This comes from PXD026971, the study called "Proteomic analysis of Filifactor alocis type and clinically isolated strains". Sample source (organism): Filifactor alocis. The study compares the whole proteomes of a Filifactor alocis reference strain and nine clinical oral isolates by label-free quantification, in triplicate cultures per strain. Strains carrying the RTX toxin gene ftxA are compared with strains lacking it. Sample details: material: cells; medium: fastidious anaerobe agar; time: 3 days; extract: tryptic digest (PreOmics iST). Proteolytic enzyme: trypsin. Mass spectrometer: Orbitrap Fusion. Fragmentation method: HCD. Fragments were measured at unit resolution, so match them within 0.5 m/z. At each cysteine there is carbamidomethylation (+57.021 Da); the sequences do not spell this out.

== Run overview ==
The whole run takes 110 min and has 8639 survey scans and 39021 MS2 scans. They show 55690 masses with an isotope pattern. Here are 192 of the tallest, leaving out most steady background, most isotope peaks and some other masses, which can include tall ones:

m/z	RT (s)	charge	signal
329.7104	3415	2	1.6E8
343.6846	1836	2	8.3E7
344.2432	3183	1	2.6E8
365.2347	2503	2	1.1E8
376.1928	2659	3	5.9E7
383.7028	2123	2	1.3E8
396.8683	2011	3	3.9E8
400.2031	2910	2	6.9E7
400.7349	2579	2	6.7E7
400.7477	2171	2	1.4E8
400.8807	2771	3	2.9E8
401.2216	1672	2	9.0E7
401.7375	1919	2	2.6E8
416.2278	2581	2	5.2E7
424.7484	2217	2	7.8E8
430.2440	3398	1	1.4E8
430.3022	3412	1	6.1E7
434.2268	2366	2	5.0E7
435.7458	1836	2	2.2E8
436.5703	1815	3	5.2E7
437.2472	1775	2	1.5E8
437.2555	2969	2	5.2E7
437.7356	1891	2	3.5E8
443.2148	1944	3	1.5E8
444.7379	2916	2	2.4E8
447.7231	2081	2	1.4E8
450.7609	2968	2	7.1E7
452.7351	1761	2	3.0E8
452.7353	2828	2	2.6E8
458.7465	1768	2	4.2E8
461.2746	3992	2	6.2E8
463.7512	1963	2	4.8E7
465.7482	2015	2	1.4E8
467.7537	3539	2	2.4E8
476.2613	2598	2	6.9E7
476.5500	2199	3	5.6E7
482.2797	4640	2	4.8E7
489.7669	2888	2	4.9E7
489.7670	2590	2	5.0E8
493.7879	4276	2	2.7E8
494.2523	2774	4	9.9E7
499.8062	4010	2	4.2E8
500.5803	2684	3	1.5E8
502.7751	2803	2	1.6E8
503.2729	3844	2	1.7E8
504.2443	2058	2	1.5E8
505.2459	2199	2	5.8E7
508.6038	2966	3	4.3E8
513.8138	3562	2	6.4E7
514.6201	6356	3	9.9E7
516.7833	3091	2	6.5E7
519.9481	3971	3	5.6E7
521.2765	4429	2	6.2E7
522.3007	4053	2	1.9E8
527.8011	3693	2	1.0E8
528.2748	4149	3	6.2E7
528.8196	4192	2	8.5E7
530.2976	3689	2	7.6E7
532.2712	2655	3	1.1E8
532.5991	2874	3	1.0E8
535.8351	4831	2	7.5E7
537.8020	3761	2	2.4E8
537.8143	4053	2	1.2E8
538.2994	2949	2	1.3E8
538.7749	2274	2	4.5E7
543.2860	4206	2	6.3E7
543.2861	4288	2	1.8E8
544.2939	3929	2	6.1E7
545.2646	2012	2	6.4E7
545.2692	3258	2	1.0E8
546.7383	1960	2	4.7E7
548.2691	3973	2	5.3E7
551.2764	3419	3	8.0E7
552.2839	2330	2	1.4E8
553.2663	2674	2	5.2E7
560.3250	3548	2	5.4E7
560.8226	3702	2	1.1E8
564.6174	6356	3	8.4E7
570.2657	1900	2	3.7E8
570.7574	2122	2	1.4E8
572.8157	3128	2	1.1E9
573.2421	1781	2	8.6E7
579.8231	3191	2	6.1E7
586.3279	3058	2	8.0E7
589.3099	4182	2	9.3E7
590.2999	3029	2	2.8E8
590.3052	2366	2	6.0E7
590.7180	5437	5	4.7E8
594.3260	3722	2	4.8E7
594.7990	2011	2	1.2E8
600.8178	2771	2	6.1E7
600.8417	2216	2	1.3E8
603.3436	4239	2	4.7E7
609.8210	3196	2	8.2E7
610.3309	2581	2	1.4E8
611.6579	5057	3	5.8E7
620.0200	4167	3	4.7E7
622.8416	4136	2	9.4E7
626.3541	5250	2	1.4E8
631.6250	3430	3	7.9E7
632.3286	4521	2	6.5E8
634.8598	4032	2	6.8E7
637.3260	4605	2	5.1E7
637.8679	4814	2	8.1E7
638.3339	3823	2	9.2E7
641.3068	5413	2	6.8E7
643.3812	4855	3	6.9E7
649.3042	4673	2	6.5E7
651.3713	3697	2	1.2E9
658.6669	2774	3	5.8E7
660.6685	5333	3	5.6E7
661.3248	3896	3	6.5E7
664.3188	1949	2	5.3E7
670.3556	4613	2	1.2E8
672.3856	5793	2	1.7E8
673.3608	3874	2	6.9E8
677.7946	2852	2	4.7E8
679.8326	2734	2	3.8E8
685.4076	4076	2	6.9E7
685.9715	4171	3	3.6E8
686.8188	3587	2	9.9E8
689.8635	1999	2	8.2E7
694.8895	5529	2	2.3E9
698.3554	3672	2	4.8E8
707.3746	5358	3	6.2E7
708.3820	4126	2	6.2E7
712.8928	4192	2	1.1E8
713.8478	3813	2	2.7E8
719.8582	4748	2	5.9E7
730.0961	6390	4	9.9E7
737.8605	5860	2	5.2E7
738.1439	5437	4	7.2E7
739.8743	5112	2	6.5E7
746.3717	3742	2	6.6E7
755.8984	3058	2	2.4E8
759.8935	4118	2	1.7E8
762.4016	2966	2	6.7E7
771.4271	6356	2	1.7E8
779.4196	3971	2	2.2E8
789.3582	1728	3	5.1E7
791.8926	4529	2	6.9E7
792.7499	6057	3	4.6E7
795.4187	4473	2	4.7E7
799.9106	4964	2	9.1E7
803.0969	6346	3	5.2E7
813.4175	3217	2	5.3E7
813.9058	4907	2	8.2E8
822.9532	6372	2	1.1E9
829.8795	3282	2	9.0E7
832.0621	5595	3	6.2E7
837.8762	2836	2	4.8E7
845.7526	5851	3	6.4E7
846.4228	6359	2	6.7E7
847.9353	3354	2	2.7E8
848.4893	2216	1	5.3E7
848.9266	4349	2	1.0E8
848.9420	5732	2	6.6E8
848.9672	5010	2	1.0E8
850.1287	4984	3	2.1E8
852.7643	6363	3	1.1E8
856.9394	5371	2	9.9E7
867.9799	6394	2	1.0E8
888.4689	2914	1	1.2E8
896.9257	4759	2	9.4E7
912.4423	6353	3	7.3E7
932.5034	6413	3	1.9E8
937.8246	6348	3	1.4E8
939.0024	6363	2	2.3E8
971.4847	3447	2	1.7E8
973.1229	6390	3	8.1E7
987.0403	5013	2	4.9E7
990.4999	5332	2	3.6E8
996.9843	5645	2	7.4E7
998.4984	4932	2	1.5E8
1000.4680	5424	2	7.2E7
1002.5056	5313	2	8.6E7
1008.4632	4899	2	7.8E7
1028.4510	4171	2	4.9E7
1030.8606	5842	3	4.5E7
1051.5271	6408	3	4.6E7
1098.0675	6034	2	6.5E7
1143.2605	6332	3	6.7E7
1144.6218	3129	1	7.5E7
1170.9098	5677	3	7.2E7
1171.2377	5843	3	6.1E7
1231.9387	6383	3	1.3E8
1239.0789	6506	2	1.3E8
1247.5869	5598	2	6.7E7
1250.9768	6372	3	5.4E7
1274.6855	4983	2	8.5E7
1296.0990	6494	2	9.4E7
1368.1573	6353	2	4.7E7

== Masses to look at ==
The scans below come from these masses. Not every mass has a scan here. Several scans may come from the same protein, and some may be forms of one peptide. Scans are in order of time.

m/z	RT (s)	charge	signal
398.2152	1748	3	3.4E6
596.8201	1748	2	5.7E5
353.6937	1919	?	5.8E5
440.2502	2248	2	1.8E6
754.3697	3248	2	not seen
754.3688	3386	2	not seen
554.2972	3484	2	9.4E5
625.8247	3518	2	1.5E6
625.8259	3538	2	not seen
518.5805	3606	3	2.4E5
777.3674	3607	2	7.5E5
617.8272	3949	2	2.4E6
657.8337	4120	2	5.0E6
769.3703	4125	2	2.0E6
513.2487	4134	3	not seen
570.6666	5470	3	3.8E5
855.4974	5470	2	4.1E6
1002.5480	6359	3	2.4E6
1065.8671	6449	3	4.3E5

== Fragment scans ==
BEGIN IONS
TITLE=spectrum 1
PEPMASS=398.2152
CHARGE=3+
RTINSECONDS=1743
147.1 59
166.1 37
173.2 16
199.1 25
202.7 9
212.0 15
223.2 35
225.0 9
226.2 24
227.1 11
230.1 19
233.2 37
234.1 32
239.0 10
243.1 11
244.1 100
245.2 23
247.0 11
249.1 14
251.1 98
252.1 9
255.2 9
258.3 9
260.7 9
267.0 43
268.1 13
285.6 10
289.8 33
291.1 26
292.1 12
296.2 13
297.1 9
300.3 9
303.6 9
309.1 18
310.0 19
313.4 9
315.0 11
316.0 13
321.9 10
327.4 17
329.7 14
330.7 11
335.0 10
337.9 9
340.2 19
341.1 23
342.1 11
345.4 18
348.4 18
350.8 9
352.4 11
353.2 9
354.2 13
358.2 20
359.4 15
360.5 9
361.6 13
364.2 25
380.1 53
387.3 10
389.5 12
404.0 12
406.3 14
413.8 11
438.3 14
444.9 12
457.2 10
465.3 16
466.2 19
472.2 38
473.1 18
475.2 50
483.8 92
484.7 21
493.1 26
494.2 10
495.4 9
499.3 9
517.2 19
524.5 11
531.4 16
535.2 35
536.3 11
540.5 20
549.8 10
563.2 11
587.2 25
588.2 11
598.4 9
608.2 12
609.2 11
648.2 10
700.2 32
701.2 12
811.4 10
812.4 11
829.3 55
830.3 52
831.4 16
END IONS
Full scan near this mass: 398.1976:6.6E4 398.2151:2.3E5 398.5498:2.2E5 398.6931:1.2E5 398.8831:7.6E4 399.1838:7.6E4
Candidates, best first:
- LLHEIDNNPK, almost certain, 99%
Protein: Uncharacterized protein (HMPREF0389_00414, D6GS58)
Ion assignments:
- 147.1: y1
- 244.1: y2
- 358.2: y3
- 472.2: y4
- 587.2: y5
- 700.2: y6
- 350.8: y6²⁺
- 829.3: y7
- 483.8: y8²⁺
- 364.2: b3
- 303.6: b5²⁺
- 199.1: a2
- 475.2: b8²⁺ or b4-H2O
- 588.2: y5 iso1
- 701.2: y6 iso1

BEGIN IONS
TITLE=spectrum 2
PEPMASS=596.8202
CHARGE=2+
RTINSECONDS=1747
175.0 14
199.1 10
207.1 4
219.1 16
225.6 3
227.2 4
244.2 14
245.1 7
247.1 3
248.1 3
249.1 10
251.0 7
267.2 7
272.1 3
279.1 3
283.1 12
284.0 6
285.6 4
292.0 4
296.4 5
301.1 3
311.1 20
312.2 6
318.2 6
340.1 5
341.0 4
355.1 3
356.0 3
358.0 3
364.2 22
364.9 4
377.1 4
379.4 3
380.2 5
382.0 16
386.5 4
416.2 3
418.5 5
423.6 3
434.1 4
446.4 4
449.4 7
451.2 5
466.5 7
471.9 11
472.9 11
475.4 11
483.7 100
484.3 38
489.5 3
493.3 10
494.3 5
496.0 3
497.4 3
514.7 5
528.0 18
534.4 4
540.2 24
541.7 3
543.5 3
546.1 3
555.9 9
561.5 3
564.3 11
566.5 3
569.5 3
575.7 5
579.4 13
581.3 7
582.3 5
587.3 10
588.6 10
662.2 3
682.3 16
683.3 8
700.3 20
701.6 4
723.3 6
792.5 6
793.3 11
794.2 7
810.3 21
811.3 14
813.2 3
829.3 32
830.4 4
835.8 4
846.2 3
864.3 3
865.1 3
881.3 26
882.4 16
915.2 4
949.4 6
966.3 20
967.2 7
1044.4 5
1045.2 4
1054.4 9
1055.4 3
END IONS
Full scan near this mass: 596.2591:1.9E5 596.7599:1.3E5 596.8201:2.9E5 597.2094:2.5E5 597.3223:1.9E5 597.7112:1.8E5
The same neutral mass as scan 1, at another charge and at about the same time. Recurring here: scan 1's b3, y2, y3, y5, y6, y7 and y8²⁺.
Candidates, best first:
- LLHEIDNNPK, almost certain, 99%
Protein: Uncharacterized protein (HMPREF0389_00414, D6GS58)
Ion assignments:
- 244.2: y2
- 358.0: y3
- 587.3: y5
- 700.3: y6
- 829.3: y7
- 966.3: y8
- 483.7: y8²⁺
- 540.2: y9²⁺
- 227.2: b2
- 364.2: b3
- 493.3: b4
- 340.1: y3-H2O
- 682.3: y6-H2O
- 199.1: a2
- 830.4: y7 iso1
- 967.2: y8 iso1

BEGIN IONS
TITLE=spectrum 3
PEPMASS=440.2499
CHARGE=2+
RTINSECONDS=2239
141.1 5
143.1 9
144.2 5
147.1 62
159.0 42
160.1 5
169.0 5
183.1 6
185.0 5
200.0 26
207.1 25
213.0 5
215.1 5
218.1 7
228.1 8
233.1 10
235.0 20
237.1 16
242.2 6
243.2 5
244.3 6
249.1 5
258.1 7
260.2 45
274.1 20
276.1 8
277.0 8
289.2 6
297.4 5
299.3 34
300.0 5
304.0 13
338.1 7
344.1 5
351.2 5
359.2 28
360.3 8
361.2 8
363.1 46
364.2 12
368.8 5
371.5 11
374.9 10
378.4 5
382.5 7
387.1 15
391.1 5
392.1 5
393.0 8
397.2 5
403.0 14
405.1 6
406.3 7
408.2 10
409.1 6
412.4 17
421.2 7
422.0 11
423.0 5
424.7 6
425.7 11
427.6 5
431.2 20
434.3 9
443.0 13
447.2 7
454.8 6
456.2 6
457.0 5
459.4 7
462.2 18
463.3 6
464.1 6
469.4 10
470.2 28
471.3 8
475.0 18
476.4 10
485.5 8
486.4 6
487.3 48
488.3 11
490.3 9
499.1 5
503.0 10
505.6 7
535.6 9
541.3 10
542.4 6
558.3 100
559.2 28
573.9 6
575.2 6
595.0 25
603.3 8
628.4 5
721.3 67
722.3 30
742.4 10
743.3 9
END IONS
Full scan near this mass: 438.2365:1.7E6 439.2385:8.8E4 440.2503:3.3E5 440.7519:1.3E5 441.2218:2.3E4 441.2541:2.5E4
Candidates, best first:
- GTYAQVLK, almost certain, 99%
Protein: Uncharacterized protein (HMPREF0389_00414, D6GS58)
Ion assignments:
- 147.1: y1
- 260.2: y2
- 359.2: y3
- 487.3: y4
- 558.3: y5
- 721.3: y6
- 159.0: b2
- 470.2: y4-NH3
- 541.3: y5-NH3
- 141.1: b2-H2O
- 304.0: b3-H2O
- 603.3: b6-NH3
- 431.2: precursor-H2O²⁺
- 360.3: y3 iso1
- 471.3: y4-NH3 iso1
- 488.3: y4 iso1
- 559.2: y5 iso1
- 722.3: y6 iso1

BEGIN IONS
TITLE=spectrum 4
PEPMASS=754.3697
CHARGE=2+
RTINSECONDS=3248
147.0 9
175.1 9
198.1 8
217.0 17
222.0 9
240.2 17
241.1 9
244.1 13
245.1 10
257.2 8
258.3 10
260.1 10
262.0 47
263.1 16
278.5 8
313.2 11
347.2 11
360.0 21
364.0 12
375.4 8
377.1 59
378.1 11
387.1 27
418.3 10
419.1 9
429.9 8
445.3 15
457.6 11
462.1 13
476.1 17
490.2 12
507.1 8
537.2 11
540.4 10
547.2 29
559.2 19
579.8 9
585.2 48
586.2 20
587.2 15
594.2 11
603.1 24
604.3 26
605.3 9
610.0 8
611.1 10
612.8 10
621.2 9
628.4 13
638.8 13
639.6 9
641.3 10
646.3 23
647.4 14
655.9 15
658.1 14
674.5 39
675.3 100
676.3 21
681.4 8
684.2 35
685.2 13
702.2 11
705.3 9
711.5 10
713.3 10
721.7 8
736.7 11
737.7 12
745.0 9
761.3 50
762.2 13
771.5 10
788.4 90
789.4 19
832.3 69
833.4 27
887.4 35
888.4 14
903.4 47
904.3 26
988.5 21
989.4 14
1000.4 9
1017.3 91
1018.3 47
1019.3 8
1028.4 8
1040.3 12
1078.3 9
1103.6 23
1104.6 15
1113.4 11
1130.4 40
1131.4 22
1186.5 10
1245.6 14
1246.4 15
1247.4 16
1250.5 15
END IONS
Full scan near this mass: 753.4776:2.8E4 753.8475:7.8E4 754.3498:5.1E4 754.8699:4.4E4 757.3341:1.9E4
Candidates, best first:
- EQM[Oxidation]DTVIAQSEIK, almost certain, 99%
Protein: Uncharacterized protein (HMPREF0389_00414, D6GS58)
Ion assignments:
- 147.0: y1
- 260.1: y2
- 476.1: y4
- 604.3: y5
- 675.3: y6
- 788.4: y7
- 887.4: y8
- 988.5: y9
- 1103.6: y10
- 1250.5: y11
- 621.2: b5
- 387.1: b3-H2O
- 603.1: b5-H2O
- 377.1: a3
- 605.3: y5 iso1
- 676.3: y6 iso1
- 789.4: y7 iso1
- 888.4: y8 iso1
- 989.4: y9 iso1
- 1104.6: y10 iso1

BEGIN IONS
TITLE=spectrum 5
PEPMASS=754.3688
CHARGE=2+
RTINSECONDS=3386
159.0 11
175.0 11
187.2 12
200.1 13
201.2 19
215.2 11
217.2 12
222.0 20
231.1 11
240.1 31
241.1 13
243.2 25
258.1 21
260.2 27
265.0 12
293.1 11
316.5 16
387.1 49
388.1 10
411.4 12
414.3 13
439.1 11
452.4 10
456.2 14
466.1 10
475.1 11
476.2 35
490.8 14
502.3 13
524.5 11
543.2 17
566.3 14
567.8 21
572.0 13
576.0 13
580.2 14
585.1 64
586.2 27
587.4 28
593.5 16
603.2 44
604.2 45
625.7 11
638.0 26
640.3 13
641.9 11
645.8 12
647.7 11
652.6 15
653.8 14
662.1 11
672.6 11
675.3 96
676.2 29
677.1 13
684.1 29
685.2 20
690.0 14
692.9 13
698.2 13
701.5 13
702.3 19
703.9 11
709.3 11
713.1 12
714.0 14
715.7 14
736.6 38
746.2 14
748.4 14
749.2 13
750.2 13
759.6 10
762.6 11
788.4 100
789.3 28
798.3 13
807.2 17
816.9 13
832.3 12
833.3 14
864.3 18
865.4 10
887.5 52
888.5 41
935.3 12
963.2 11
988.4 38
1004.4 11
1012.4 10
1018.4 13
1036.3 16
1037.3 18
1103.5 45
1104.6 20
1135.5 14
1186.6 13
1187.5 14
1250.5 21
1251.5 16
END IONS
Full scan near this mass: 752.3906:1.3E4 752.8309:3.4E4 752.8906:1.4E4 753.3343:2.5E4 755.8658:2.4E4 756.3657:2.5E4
Same precursor as scan 4, but 2 min later. The peaks in common include that scan's y4, y5, y6, y7, y8, y9, y10 and y11.
Candidates, best first:
- EQM[Oxidation]DTVIAQSEIK, almost certain, 99%
Protein: Uncharacterized protein (HMPREF0389_00414, D6GS58)
Ion assignments:
- 260.2: y2
- 476.2: y4
- 604.2: y5
- 675.3: y6
- 788.4: y7
- 887.5: y8
- 988.4: y9
- 1103.5: y10
- 1250.5: y11
- 625.7: y11²⁺
- 690.0: y12²⁺
- 258.1: b2
- 833.3: b7
- 387.1: b3-H2O
- 603.2: b5-H2O
- 676.2: y6 iso1
- 789.3: y7 iso1
- 1104.6: y10 iso1
- 1251.5: y11 iso1

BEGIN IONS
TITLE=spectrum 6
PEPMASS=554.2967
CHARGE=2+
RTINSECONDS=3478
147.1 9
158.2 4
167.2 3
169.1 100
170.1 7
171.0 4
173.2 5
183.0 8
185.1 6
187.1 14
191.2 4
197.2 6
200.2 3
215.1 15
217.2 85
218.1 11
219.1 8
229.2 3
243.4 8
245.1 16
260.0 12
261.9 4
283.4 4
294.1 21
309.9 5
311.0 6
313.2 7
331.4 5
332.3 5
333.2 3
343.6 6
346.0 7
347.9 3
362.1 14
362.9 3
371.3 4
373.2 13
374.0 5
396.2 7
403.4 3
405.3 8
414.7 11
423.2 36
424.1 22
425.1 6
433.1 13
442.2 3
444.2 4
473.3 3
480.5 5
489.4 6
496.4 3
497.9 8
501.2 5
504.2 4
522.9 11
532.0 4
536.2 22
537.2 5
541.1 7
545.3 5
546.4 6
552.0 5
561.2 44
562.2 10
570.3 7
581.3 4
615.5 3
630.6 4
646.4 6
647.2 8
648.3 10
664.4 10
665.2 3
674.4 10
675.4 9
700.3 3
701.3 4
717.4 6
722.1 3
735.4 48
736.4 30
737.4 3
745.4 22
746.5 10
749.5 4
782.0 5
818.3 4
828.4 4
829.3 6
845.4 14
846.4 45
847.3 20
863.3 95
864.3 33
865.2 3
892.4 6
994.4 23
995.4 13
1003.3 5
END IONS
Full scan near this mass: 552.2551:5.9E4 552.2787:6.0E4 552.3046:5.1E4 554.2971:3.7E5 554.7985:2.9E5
Candidates, best first:
- LMQAQIEFK, almost certain, 99%
Protein: Uncharacterized protein (HMPREF0389_00414, D6GS58)
Ion assignments:
- 147.1: y1
- 294.1: y2
- 423.2: y3
- 536.2: y4
- 664.4: y5
- 735.4: y6
- 863.3: y7
- 994.4: y8
- 245.1: b2
- 373.2: b3
- 444.2: b4
- 405.3: y3-H2O
- 646.4: y5-H2O
- 717.4: y6-H2O
- 845.4: y7-H2O
- 846.4: y7-NH3
- 217.2: a2
- 374.0: b3 iso1
- 537.2: y4 iso1
- 847.3: y7-NH3 iso1
- 864.3: y7 iso1
- 995.4: y8 iso1

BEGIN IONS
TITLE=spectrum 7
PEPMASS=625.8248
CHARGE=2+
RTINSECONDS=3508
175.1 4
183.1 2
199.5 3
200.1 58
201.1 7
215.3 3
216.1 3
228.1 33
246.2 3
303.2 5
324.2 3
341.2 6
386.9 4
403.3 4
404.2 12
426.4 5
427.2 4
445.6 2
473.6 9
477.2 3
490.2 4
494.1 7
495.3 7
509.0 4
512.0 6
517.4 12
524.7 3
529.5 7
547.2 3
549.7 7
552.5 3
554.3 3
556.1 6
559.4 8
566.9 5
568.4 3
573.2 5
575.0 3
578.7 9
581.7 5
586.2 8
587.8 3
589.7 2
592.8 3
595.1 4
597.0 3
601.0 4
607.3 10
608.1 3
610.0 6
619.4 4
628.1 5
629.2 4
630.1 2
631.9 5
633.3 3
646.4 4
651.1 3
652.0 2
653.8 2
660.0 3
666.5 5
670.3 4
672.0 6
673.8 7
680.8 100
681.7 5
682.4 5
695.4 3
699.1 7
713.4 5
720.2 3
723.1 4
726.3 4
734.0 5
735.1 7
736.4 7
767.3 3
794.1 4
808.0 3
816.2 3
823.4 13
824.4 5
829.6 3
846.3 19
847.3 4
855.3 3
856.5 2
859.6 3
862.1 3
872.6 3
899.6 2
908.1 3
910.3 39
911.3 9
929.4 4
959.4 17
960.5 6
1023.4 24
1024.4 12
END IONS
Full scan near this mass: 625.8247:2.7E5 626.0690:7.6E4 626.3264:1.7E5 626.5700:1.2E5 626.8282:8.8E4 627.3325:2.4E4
Candidates, best first:
- NIISSELTM[Oxidation]AR, almost certain, 99%
Protein: Uncharacterized protein (HMPREF0389_00414, D6GS58)
Ion assignments:
- 175.1: y1
- 246.2: y2
- 607.3: y5
- 736.4: y6
- 823.4: y7
- 910.3: y8
- 1023.4: y9
- 228.1: b2
- 341.2: b3
- 477.2: y4-NH3
- 324.2: b3-NH3
- 200.1: a2
- 608.1: y5 iso1
- 824.4: y7 iso1
- 911.3: y8 iso1
- 1024.4: y9 iso1

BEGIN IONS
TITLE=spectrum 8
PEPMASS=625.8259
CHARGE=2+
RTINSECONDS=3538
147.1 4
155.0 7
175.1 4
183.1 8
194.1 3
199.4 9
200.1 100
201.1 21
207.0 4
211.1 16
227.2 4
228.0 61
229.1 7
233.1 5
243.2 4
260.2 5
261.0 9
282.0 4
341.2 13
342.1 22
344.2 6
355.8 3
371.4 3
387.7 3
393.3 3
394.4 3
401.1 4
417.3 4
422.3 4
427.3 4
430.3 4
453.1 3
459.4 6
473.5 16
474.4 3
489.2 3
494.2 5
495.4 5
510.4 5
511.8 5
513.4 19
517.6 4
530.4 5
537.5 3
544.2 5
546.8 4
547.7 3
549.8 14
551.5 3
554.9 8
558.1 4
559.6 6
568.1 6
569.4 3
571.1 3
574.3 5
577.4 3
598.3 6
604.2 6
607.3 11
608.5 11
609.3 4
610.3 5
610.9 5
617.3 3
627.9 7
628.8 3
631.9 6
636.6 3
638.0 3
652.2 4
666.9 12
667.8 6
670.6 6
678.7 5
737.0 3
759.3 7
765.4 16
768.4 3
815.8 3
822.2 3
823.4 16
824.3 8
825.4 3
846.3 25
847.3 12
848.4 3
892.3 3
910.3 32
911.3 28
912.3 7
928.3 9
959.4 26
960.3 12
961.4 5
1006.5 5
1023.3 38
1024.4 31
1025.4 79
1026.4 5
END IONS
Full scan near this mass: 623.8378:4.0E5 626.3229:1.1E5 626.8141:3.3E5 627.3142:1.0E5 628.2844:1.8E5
The same precursor as scan 7. Shared peaks include that scan's b2, b3, y1, y5, y7, y8 and y9.
Candidates, best first:
- NIISSELTM[Oxidation]AR, almost certain, 99%
Protein: Uncharacterized protein (HMPREF0389_00414, D6GS58)
Ion assignments:
- 175.1: y1
- 494.2: y4
- 607.3: y5
- 823.4: y7
- 910.3: y8
- 1023.3: y9
- 228.0: b2
- 341.2: b3
- 1006.5: y9-NH3
- 211.1: b2-NH3
- 200.1: a2
- 824.3: y7 iso1
- 1024.4: y9 iso1

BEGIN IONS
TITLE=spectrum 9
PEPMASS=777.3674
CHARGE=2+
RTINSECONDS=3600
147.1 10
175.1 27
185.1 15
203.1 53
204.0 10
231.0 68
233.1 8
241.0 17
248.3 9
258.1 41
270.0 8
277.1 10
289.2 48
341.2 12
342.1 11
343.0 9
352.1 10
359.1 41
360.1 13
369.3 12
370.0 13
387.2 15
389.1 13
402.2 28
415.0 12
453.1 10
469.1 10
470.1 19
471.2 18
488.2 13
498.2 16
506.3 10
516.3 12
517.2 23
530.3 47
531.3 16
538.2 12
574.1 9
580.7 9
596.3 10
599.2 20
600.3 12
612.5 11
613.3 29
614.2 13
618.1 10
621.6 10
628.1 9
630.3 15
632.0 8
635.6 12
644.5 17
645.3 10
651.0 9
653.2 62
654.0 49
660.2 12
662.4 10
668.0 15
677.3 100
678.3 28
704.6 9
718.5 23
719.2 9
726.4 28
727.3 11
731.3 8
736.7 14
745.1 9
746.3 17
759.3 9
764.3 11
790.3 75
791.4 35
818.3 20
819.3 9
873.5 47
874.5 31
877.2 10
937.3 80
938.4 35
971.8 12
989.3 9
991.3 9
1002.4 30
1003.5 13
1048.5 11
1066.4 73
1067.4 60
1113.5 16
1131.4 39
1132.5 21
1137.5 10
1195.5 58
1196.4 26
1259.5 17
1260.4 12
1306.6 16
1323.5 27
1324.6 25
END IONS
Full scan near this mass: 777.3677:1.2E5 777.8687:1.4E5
Candidates, best first:
- TEQEEFIM[Oxidation]QINR, almost certain, 99%
Protein: Uncharacterized protein (HMPREF0389_00414, D6GS58)
Ion assignments:
- 175.1: y1
- 289.2: y2
- 402.2: y3
- 530.3: y4
- 677.3: y5
- 790.3: y6
- 937.3: y7
- 1066.4: y8
- 1195.5: y9
- 1323.5: y10
- 662.4: y10²⁺
- 231.0: b2
- 359.1: b3
- 488.2: b4
- 764.3: b6
- 660.2: y5-NH3
- 1048.5: y8-H2O
- 1306.6: y10-NH3
- 470.1: b4-H2O
- 599.2: b5-H2O
- 746.3: b6-H2O
- 203.1: a2
- 360.1: b3 iso1
- 531.3: y4 iso1
- 678.3: y5 iso1
- 791.4: y6 iso1
- 938.4: y7 iso1
- 1067.4: y8 iso1
- 1196.4: y9 iso1
- 1324.6: y10 iso1

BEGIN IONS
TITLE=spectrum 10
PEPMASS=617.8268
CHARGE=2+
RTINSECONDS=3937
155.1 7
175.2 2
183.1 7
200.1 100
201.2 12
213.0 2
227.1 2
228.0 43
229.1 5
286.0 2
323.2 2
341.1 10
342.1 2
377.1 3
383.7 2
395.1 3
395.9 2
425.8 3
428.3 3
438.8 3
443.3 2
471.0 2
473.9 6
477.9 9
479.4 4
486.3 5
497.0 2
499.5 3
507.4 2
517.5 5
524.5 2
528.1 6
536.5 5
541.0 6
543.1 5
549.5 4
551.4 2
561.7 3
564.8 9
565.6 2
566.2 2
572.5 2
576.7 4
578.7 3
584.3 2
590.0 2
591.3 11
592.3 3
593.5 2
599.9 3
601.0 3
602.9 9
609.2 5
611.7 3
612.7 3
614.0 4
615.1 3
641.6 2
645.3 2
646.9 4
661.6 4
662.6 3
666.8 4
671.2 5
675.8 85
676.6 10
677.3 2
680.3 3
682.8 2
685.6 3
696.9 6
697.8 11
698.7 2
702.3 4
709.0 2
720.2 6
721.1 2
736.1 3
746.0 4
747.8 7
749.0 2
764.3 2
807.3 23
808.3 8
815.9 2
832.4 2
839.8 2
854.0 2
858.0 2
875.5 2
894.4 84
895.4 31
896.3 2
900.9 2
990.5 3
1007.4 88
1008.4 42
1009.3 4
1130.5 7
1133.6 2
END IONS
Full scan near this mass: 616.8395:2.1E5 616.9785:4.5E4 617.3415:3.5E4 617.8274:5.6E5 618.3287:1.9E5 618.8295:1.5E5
Against scan 7, the neutral mass is about 16.00 Da lighter. The peaks in common include that scan's b2 and b3. Shifted by that mass: that scan's y5 to 591.3, y7 to 807.3, y8 to 894.4, y9 to 1007.4.
Candidates, best first:
- NIISSELTMAR, almost certain, 99%
Protein: Uncharacterized protein (HMPREF0389_00414, D6GS58)
Ion assignments:
- 377.1: y3
- 591.3: y5
- 807.3: y7
- 894.4: y8
- 1007.4: y9
- 228.0: b2
- 341.1: b3
- 428.3: b4
- 702.3: y6-H2O
- 990.5: y9-NH3
- 323.2: b3-H2O
- 200.1: a2
- 592.3: y5 iso1
- 808.3: y7 iso1
- 895.4: y8 iso1
- 1008.4: y9 iso1

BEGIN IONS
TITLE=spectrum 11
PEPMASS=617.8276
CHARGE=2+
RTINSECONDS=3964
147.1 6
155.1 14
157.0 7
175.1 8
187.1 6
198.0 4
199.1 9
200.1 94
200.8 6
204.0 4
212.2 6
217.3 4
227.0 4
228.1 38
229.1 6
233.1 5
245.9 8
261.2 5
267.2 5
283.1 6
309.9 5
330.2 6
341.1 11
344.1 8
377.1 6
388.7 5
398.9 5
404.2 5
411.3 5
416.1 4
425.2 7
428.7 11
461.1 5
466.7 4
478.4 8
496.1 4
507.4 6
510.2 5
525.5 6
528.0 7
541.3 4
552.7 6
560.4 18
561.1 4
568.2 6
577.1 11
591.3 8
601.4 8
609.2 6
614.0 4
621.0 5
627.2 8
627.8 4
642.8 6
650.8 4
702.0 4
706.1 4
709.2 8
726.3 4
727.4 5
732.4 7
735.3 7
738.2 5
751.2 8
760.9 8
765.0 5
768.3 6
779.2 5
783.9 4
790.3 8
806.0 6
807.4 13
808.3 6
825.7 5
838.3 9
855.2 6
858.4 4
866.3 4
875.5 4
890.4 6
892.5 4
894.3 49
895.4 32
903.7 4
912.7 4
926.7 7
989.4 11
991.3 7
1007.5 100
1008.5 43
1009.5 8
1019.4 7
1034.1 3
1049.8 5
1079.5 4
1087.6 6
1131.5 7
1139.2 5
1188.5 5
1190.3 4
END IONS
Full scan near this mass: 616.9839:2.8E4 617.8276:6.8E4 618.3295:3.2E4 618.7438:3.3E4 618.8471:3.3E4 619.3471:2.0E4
Same precursor as scan 10 and at about the same time. Shared peaks include that scan's b2, b3, y3, y5, y7, y8 and y9.
Candidates, best first:
- NIISSELTMAR, almost certain, 99%
Protein: Uncharacterized protein (HMPREF0389_00414, D6GS58)
Ion assignments:
- 175.1: y1
- 377.1: y3
- 478.4: y4
- 591.3: y5
- 807.4: y7
- 894.3: y8
- 1007.5: y9
- 228.1: b2
- 341.1: b3
- 858.4: b8
- 989.4: b9
- 790.3: y7-NH3
- 627.2: b6-NH3
- 200.1: a2
- 808.3: y7 iso1
- 895.4: y8 iso1
- 1008.5: y9 iso1

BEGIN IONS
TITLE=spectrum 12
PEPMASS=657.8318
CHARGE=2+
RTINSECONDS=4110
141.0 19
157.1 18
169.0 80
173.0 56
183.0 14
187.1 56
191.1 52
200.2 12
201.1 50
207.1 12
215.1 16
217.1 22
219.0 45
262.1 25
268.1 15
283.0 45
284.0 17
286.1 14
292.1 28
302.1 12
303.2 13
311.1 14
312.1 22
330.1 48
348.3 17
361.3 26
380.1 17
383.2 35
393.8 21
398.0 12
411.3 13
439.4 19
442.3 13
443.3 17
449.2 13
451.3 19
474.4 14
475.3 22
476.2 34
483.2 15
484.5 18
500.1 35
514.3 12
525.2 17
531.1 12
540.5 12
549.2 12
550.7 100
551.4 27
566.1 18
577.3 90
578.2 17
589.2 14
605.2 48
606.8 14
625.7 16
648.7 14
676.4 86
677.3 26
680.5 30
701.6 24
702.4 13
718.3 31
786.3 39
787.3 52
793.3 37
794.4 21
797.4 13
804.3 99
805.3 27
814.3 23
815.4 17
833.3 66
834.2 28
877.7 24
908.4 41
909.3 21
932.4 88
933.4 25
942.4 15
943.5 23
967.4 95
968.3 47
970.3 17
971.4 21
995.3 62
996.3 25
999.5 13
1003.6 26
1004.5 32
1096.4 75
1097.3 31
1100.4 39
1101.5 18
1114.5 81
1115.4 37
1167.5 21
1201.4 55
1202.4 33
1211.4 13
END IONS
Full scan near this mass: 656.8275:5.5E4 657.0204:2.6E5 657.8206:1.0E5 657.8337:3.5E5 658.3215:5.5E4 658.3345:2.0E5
Candidates, best first:
- LSFYQVTDVDK, almost certain, 99%
Protein: Uncharacterized protein (HMPREF0389_00414, D6GS58)
Ion assignments:
- 262.1: y2
- 361.3: y3
- 476.2: y4
- 577.3: y5
- 676.4: y6
- 804.3: y7
- 967.4: y8
- 1114.5: y9
- 1201.4: y10
- 201.1: b2
- 348.3: b3
- 183.0: b2-H2O
- 330.1: b3-H2O
- 173.0: a2
- 483.2: a4
- 648.7: precursor-H2O²⁺
- 578.2: y5 iso1
- 677.3: y6 iso1
- 805.3: y7 iso1
- 968.3: y8 iso1
- 1115.4: y9 iso1
- 1202.4: y10 iso1

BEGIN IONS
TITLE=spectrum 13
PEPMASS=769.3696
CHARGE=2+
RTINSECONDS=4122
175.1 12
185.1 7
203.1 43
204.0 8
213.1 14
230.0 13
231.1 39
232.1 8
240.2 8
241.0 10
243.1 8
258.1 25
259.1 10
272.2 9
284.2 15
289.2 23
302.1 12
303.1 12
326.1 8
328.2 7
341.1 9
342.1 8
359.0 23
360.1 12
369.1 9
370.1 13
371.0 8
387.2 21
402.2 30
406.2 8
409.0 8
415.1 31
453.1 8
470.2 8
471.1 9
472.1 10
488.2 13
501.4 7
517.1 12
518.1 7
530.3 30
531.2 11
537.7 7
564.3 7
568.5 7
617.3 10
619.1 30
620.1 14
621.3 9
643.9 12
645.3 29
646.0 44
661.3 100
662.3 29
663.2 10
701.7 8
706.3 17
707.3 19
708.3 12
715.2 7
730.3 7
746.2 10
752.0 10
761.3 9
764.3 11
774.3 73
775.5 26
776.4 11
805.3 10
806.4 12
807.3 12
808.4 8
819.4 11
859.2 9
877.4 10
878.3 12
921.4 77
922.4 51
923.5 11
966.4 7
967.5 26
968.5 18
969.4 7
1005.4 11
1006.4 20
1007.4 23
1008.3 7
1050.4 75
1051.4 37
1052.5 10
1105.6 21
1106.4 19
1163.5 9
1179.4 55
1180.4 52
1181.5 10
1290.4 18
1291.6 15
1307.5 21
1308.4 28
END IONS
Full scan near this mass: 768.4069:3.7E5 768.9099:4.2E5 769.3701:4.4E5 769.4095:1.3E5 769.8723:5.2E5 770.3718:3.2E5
Against scan 9, the neutral mass is about 16.00 Da lighter. Recurring here: scan 9's b2, b3, b4, b6, y1, y2, y3 and y4. Shifted by that mass: scan 9's y5 to 661.3, y6 to 774.3, y7 to 921.4, y8 to 1050.4, y9 to 1179.4.
Candidates, best first:
- TEQEEFIMQINR, almost certain, 99%
Protein: Uncharacterized protein (HMPREF0389_00414, D6GS58)
Ion assignments:
- 175.1: y1
- 289.2: y2
- 402.2: y3
- 530.3: y4
- 661.3: y5
- 774.3: y6
- 921.4: y7
- 1050.4: y8
- 1179.4: y9
- 1307.5: y10
- 231.1: b2
- 359.0: b3
- 488.2: b4
- 617.3: b5
- 764.3: b6
- 877.4: b7
- 1008.3: b8
- 341.1: b3-H2O
- 470.2: b4-H2O
- 471.1: b4-NH3
- 746.2: b6-H2O
- 203.1: a2
- 531.2: y4 iso1
- 662.3: y5 iso1
- 775.5: y6 iso1
- 922.4: y7 iso1
- 1051.4: y8 iso1

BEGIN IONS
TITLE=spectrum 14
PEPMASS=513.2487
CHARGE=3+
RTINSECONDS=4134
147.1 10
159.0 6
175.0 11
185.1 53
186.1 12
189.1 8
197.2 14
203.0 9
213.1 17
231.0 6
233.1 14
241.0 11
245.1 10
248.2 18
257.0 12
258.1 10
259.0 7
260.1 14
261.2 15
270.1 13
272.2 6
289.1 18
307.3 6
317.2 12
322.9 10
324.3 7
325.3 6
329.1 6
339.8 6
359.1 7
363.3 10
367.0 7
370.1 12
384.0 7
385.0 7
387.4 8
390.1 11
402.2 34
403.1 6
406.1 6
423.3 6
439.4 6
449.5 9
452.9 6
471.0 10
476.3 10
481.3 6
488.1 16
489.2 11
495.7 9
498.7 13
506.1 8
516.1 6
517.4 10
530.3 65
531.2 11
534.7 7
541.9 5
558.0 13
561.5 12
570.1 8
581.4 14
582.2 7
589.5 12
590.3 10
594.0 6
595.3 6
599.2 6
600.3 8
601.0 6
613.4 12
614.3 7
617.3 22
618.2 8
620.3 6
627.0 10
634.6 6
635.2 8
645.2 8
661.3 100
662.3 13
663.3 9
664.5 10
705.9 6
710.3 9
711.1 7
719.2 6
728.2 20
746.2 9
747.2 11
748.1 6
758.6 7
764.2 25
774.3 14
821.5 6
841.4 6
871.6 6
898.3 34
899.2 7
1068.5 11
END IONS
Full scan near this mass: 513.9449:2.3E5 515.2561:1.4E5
Same neutral mass as scan 13, in a different charge state and at about the same time. Recurring here: scan 13's b5, b6, y1, y2, y3, y4, y5 and y6.
Candidates, best first:
- TEQEEFIMQINR, almost certain, 99%
Protein: Uncharacterized protein (HMPREF0389_00414, D6GS58)
Ion assignments:
- 175.0: y1
- 289.1: y2
- 402.2: y3
- 530.3: y4
- 661.3: y5
- 774.3: y6
- 231.0: b2
- 359.1: b3
- 488.1: b4
- 617.3: b5
- 764.2: b6
- 213.1: b2-H2O
- 599.2: b5-H2O
- 203.0: a2
- 403.1: y3 iso1
- 531.2: y4 iso1
- 618.2: b5 iso1
- 662.3: y5 iso1

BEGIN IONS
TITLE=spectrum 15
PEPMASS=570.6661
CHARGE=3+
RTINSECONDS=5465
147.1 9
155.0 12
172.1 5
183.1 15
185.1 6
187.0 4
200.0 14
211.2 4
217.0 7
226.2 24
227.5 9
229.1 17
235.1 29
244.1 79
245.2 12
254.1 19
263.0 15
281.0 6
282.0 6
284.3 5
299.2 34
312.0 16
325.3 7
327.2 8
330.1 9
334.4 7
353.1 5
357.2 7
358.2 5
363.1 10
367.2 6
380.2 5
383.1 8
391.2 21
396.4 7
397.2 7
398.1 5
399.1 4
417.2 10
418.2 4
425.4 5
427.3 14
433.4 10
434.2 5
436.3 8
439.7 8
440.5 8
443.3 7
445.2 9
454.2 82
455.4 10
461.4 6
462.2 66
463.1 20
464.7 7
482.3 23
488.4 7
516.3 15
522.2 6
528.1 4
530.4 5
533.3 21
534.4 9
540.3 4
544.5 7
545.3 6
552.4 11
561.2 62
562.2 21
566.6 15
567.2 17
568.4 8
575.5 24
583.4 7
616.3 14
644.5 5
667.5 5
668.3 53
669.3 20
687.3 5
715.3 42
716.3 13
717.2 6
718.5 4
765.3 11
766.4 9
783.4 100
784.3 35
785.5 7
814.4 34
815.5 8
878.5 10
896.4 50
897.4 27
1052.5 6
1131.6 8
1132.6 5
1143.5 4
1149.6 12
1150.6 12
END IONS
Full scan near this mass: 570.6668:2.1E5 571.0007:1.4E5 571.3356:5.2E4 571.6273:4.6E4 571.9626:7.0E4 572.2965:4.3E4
Candidates, best first:
- YVQAVPGVLDTLPLPK, almost certain, 99%
Protein: Uncharacterized protein (HMPREF0389_00414, D6GS58)
Ion assignments:
- 147.1: y1
- 244.1: y2
- 357.2: y3
- 454.2: y4
- 567.2: y5
- 284.3: y5²⁺
- 668.3: y6
- 783.4: y7
- 896.4: y8
- 1052.5: y10
- 1149.6: y11
- 575.5: y11²⁺
- 263.0: b2
- 391.2: b3
- 462.2: b4
- 561.2: b5
- 715.3: b7
- 814.4: b8
- 1143.5: b11
- 436.3: y4-H2O
- 1131.6: y11-H2O
- 445.2: b4-NH3
- 235.1: a2
- 363.1: a3
- 533.3: a5
- 687.3: a7
- 455.4: y4 iso1
- 463.1: b4 iso1
- 562.2: b5 iso1
- 568.4: y5 iso1
- 669.3: y6 iso1
- 716.3: b7 iso1
- 784.3: y7 iso1
- 815.5: b8 iso1
- 897.4: y8 iso1

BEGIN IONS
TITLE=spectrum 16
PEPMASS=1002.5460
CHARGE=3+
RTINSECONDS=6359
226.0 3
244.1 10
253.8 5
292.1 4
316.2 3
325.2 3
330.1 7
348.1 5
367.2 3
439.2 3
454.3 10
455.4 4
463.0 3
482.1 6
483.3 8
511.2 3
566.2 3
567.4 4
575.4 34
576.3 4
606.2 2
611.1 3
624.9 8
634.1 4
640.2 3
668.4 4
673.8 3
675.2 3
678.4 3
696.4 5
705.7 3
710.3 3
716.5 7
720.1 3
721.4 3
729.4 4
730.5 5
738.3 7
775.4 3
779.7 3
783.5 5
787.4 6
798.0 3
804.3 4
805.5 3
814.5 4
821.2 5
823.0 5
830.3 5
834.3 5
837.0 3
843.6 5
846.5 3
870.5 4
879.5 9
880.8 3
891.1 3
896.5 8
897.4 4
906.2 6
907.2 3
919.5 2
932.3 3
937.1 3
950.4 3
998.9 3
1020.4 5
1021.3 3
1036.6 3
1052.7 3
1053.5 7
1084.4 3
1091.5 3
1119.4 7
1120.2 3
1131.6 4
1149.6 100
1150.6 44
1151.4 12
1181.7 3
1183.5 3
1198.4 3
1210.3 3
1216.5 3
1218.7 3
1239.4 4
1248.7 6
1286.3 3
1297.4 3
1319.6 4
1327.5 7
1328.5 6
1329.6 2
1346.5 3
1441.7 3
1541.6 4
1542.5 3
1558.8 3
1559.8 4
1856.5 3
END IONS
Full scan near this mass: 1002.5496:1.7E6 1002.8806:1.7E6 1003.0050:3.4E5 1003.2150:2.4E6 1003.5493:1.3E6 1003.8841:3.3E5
Compared with scan 15, this peptide measures about 1295.64 Da heavier. The peaks in common include that scan's y4, y5, y6, y7, y8, y10, y11 and y11²⁺. Shifted by that mass: scan 15's b2 to 1558.8 (b13 here).
Candidates, best first:
- LSFYQVTDVDKYVQAVPGVLDTLPLPK, almost certain, 99%
Protein: Uncharacterized protein (HMPREF0389_00414, D6GS58)
Ion assignments:
- 244.1: y2
- 454.3: y4
- 567.4: y5
- 668.4: y6
- 783.5: y7
- 896.5: y8
- 1052.7: y10
- 1149.6: y11
- 575.4: y11²⁺
- 1248.7: y12
- 624.9: y12²⁺
- 919.5: y17²⁺
- 348.1: b3
- 511.2: b4
- 738.3: b6
- 1053.5: b9
- 1558.8: b13
- 330.1: b3-H2O
- 1441.7: b12-H2O
- 879.5: b15²⁺ or y8-NH3
- 897.4: y8 iso1
- 1150.6: y11 iso1
- 1559.8: b13 iso1

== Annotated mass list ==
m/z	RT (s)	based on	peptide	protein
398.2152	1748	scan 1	LLHEIDNNPK	Uncharacterized protein (D6GS58)
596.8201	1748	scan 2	LLHEIDNNPK	Uncharacterized protein (D6GS58)
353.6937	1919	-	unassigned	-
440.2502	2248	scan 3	GTYAQVLK	Uncharacterized protein (D6GS58)
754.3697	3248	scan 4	EQM[Oxidation]DTVIAQSEIK	Uncharacterized protein (D6GS58)
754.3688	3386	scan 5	EQM[Oxidation]DTVIAQSEIK	Uncharacterized protein (D6GS58)
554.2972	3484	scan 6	LMQAQIEFK	Uncharacterized protein (D6GS58)
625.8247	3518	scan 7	NIISSELTM[Oxidation]AR	Uncharacterized protein (D6GS58)
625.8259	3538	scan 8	NIISSELTM[Oxidation]AR	Uncharacterized protein (D6GS58)
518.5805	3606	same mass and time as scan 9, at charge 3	TEQEEFIM[Oxidation]QINR	Uncharacterized protein (D6GS58)
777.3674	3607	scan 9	TEQEEFIM[Oxidation]QINR	Uncharacterized protein (D6GS58)
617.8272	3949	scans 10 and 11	NIISSELTMAR	Uncharacterized protein (D6GS58)
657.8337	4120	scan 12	LSFYQVTDVDK	Uncharacterized protein (D6GS58)
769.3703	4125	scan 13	TEQEEFIMQINR	Uncharacterized protein (D6GS58)
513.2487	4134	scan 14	TEQEEFIMQINR	Uncharacterized protein (D6GS58)
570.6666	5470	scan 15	YVQAVPGVLDTLPLPK	Uncharacterized protein (D6GS58)
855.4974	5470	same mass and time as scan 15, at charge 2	YVQAVPGVLDTLPLPK	Uncharacterized protein (D6GS58)
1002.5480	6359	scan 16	LSFYQVTDVDKYVQAVPGVLDTLPLPK	Uncharacterized protein (D6GS58)
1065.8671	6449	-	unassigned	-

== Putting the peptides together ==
- Scans 1, 2, 3, 4, 5, 6, 7, 8, 9, 10, 11, 12, 13, 14, 15 and 16: 9 peptides of Uncharacterized protein (HMPREF0389_00414, D6GS58). These scans cover residues 40-52, 74-85, 185-222 and 241-267 of its 489 residues.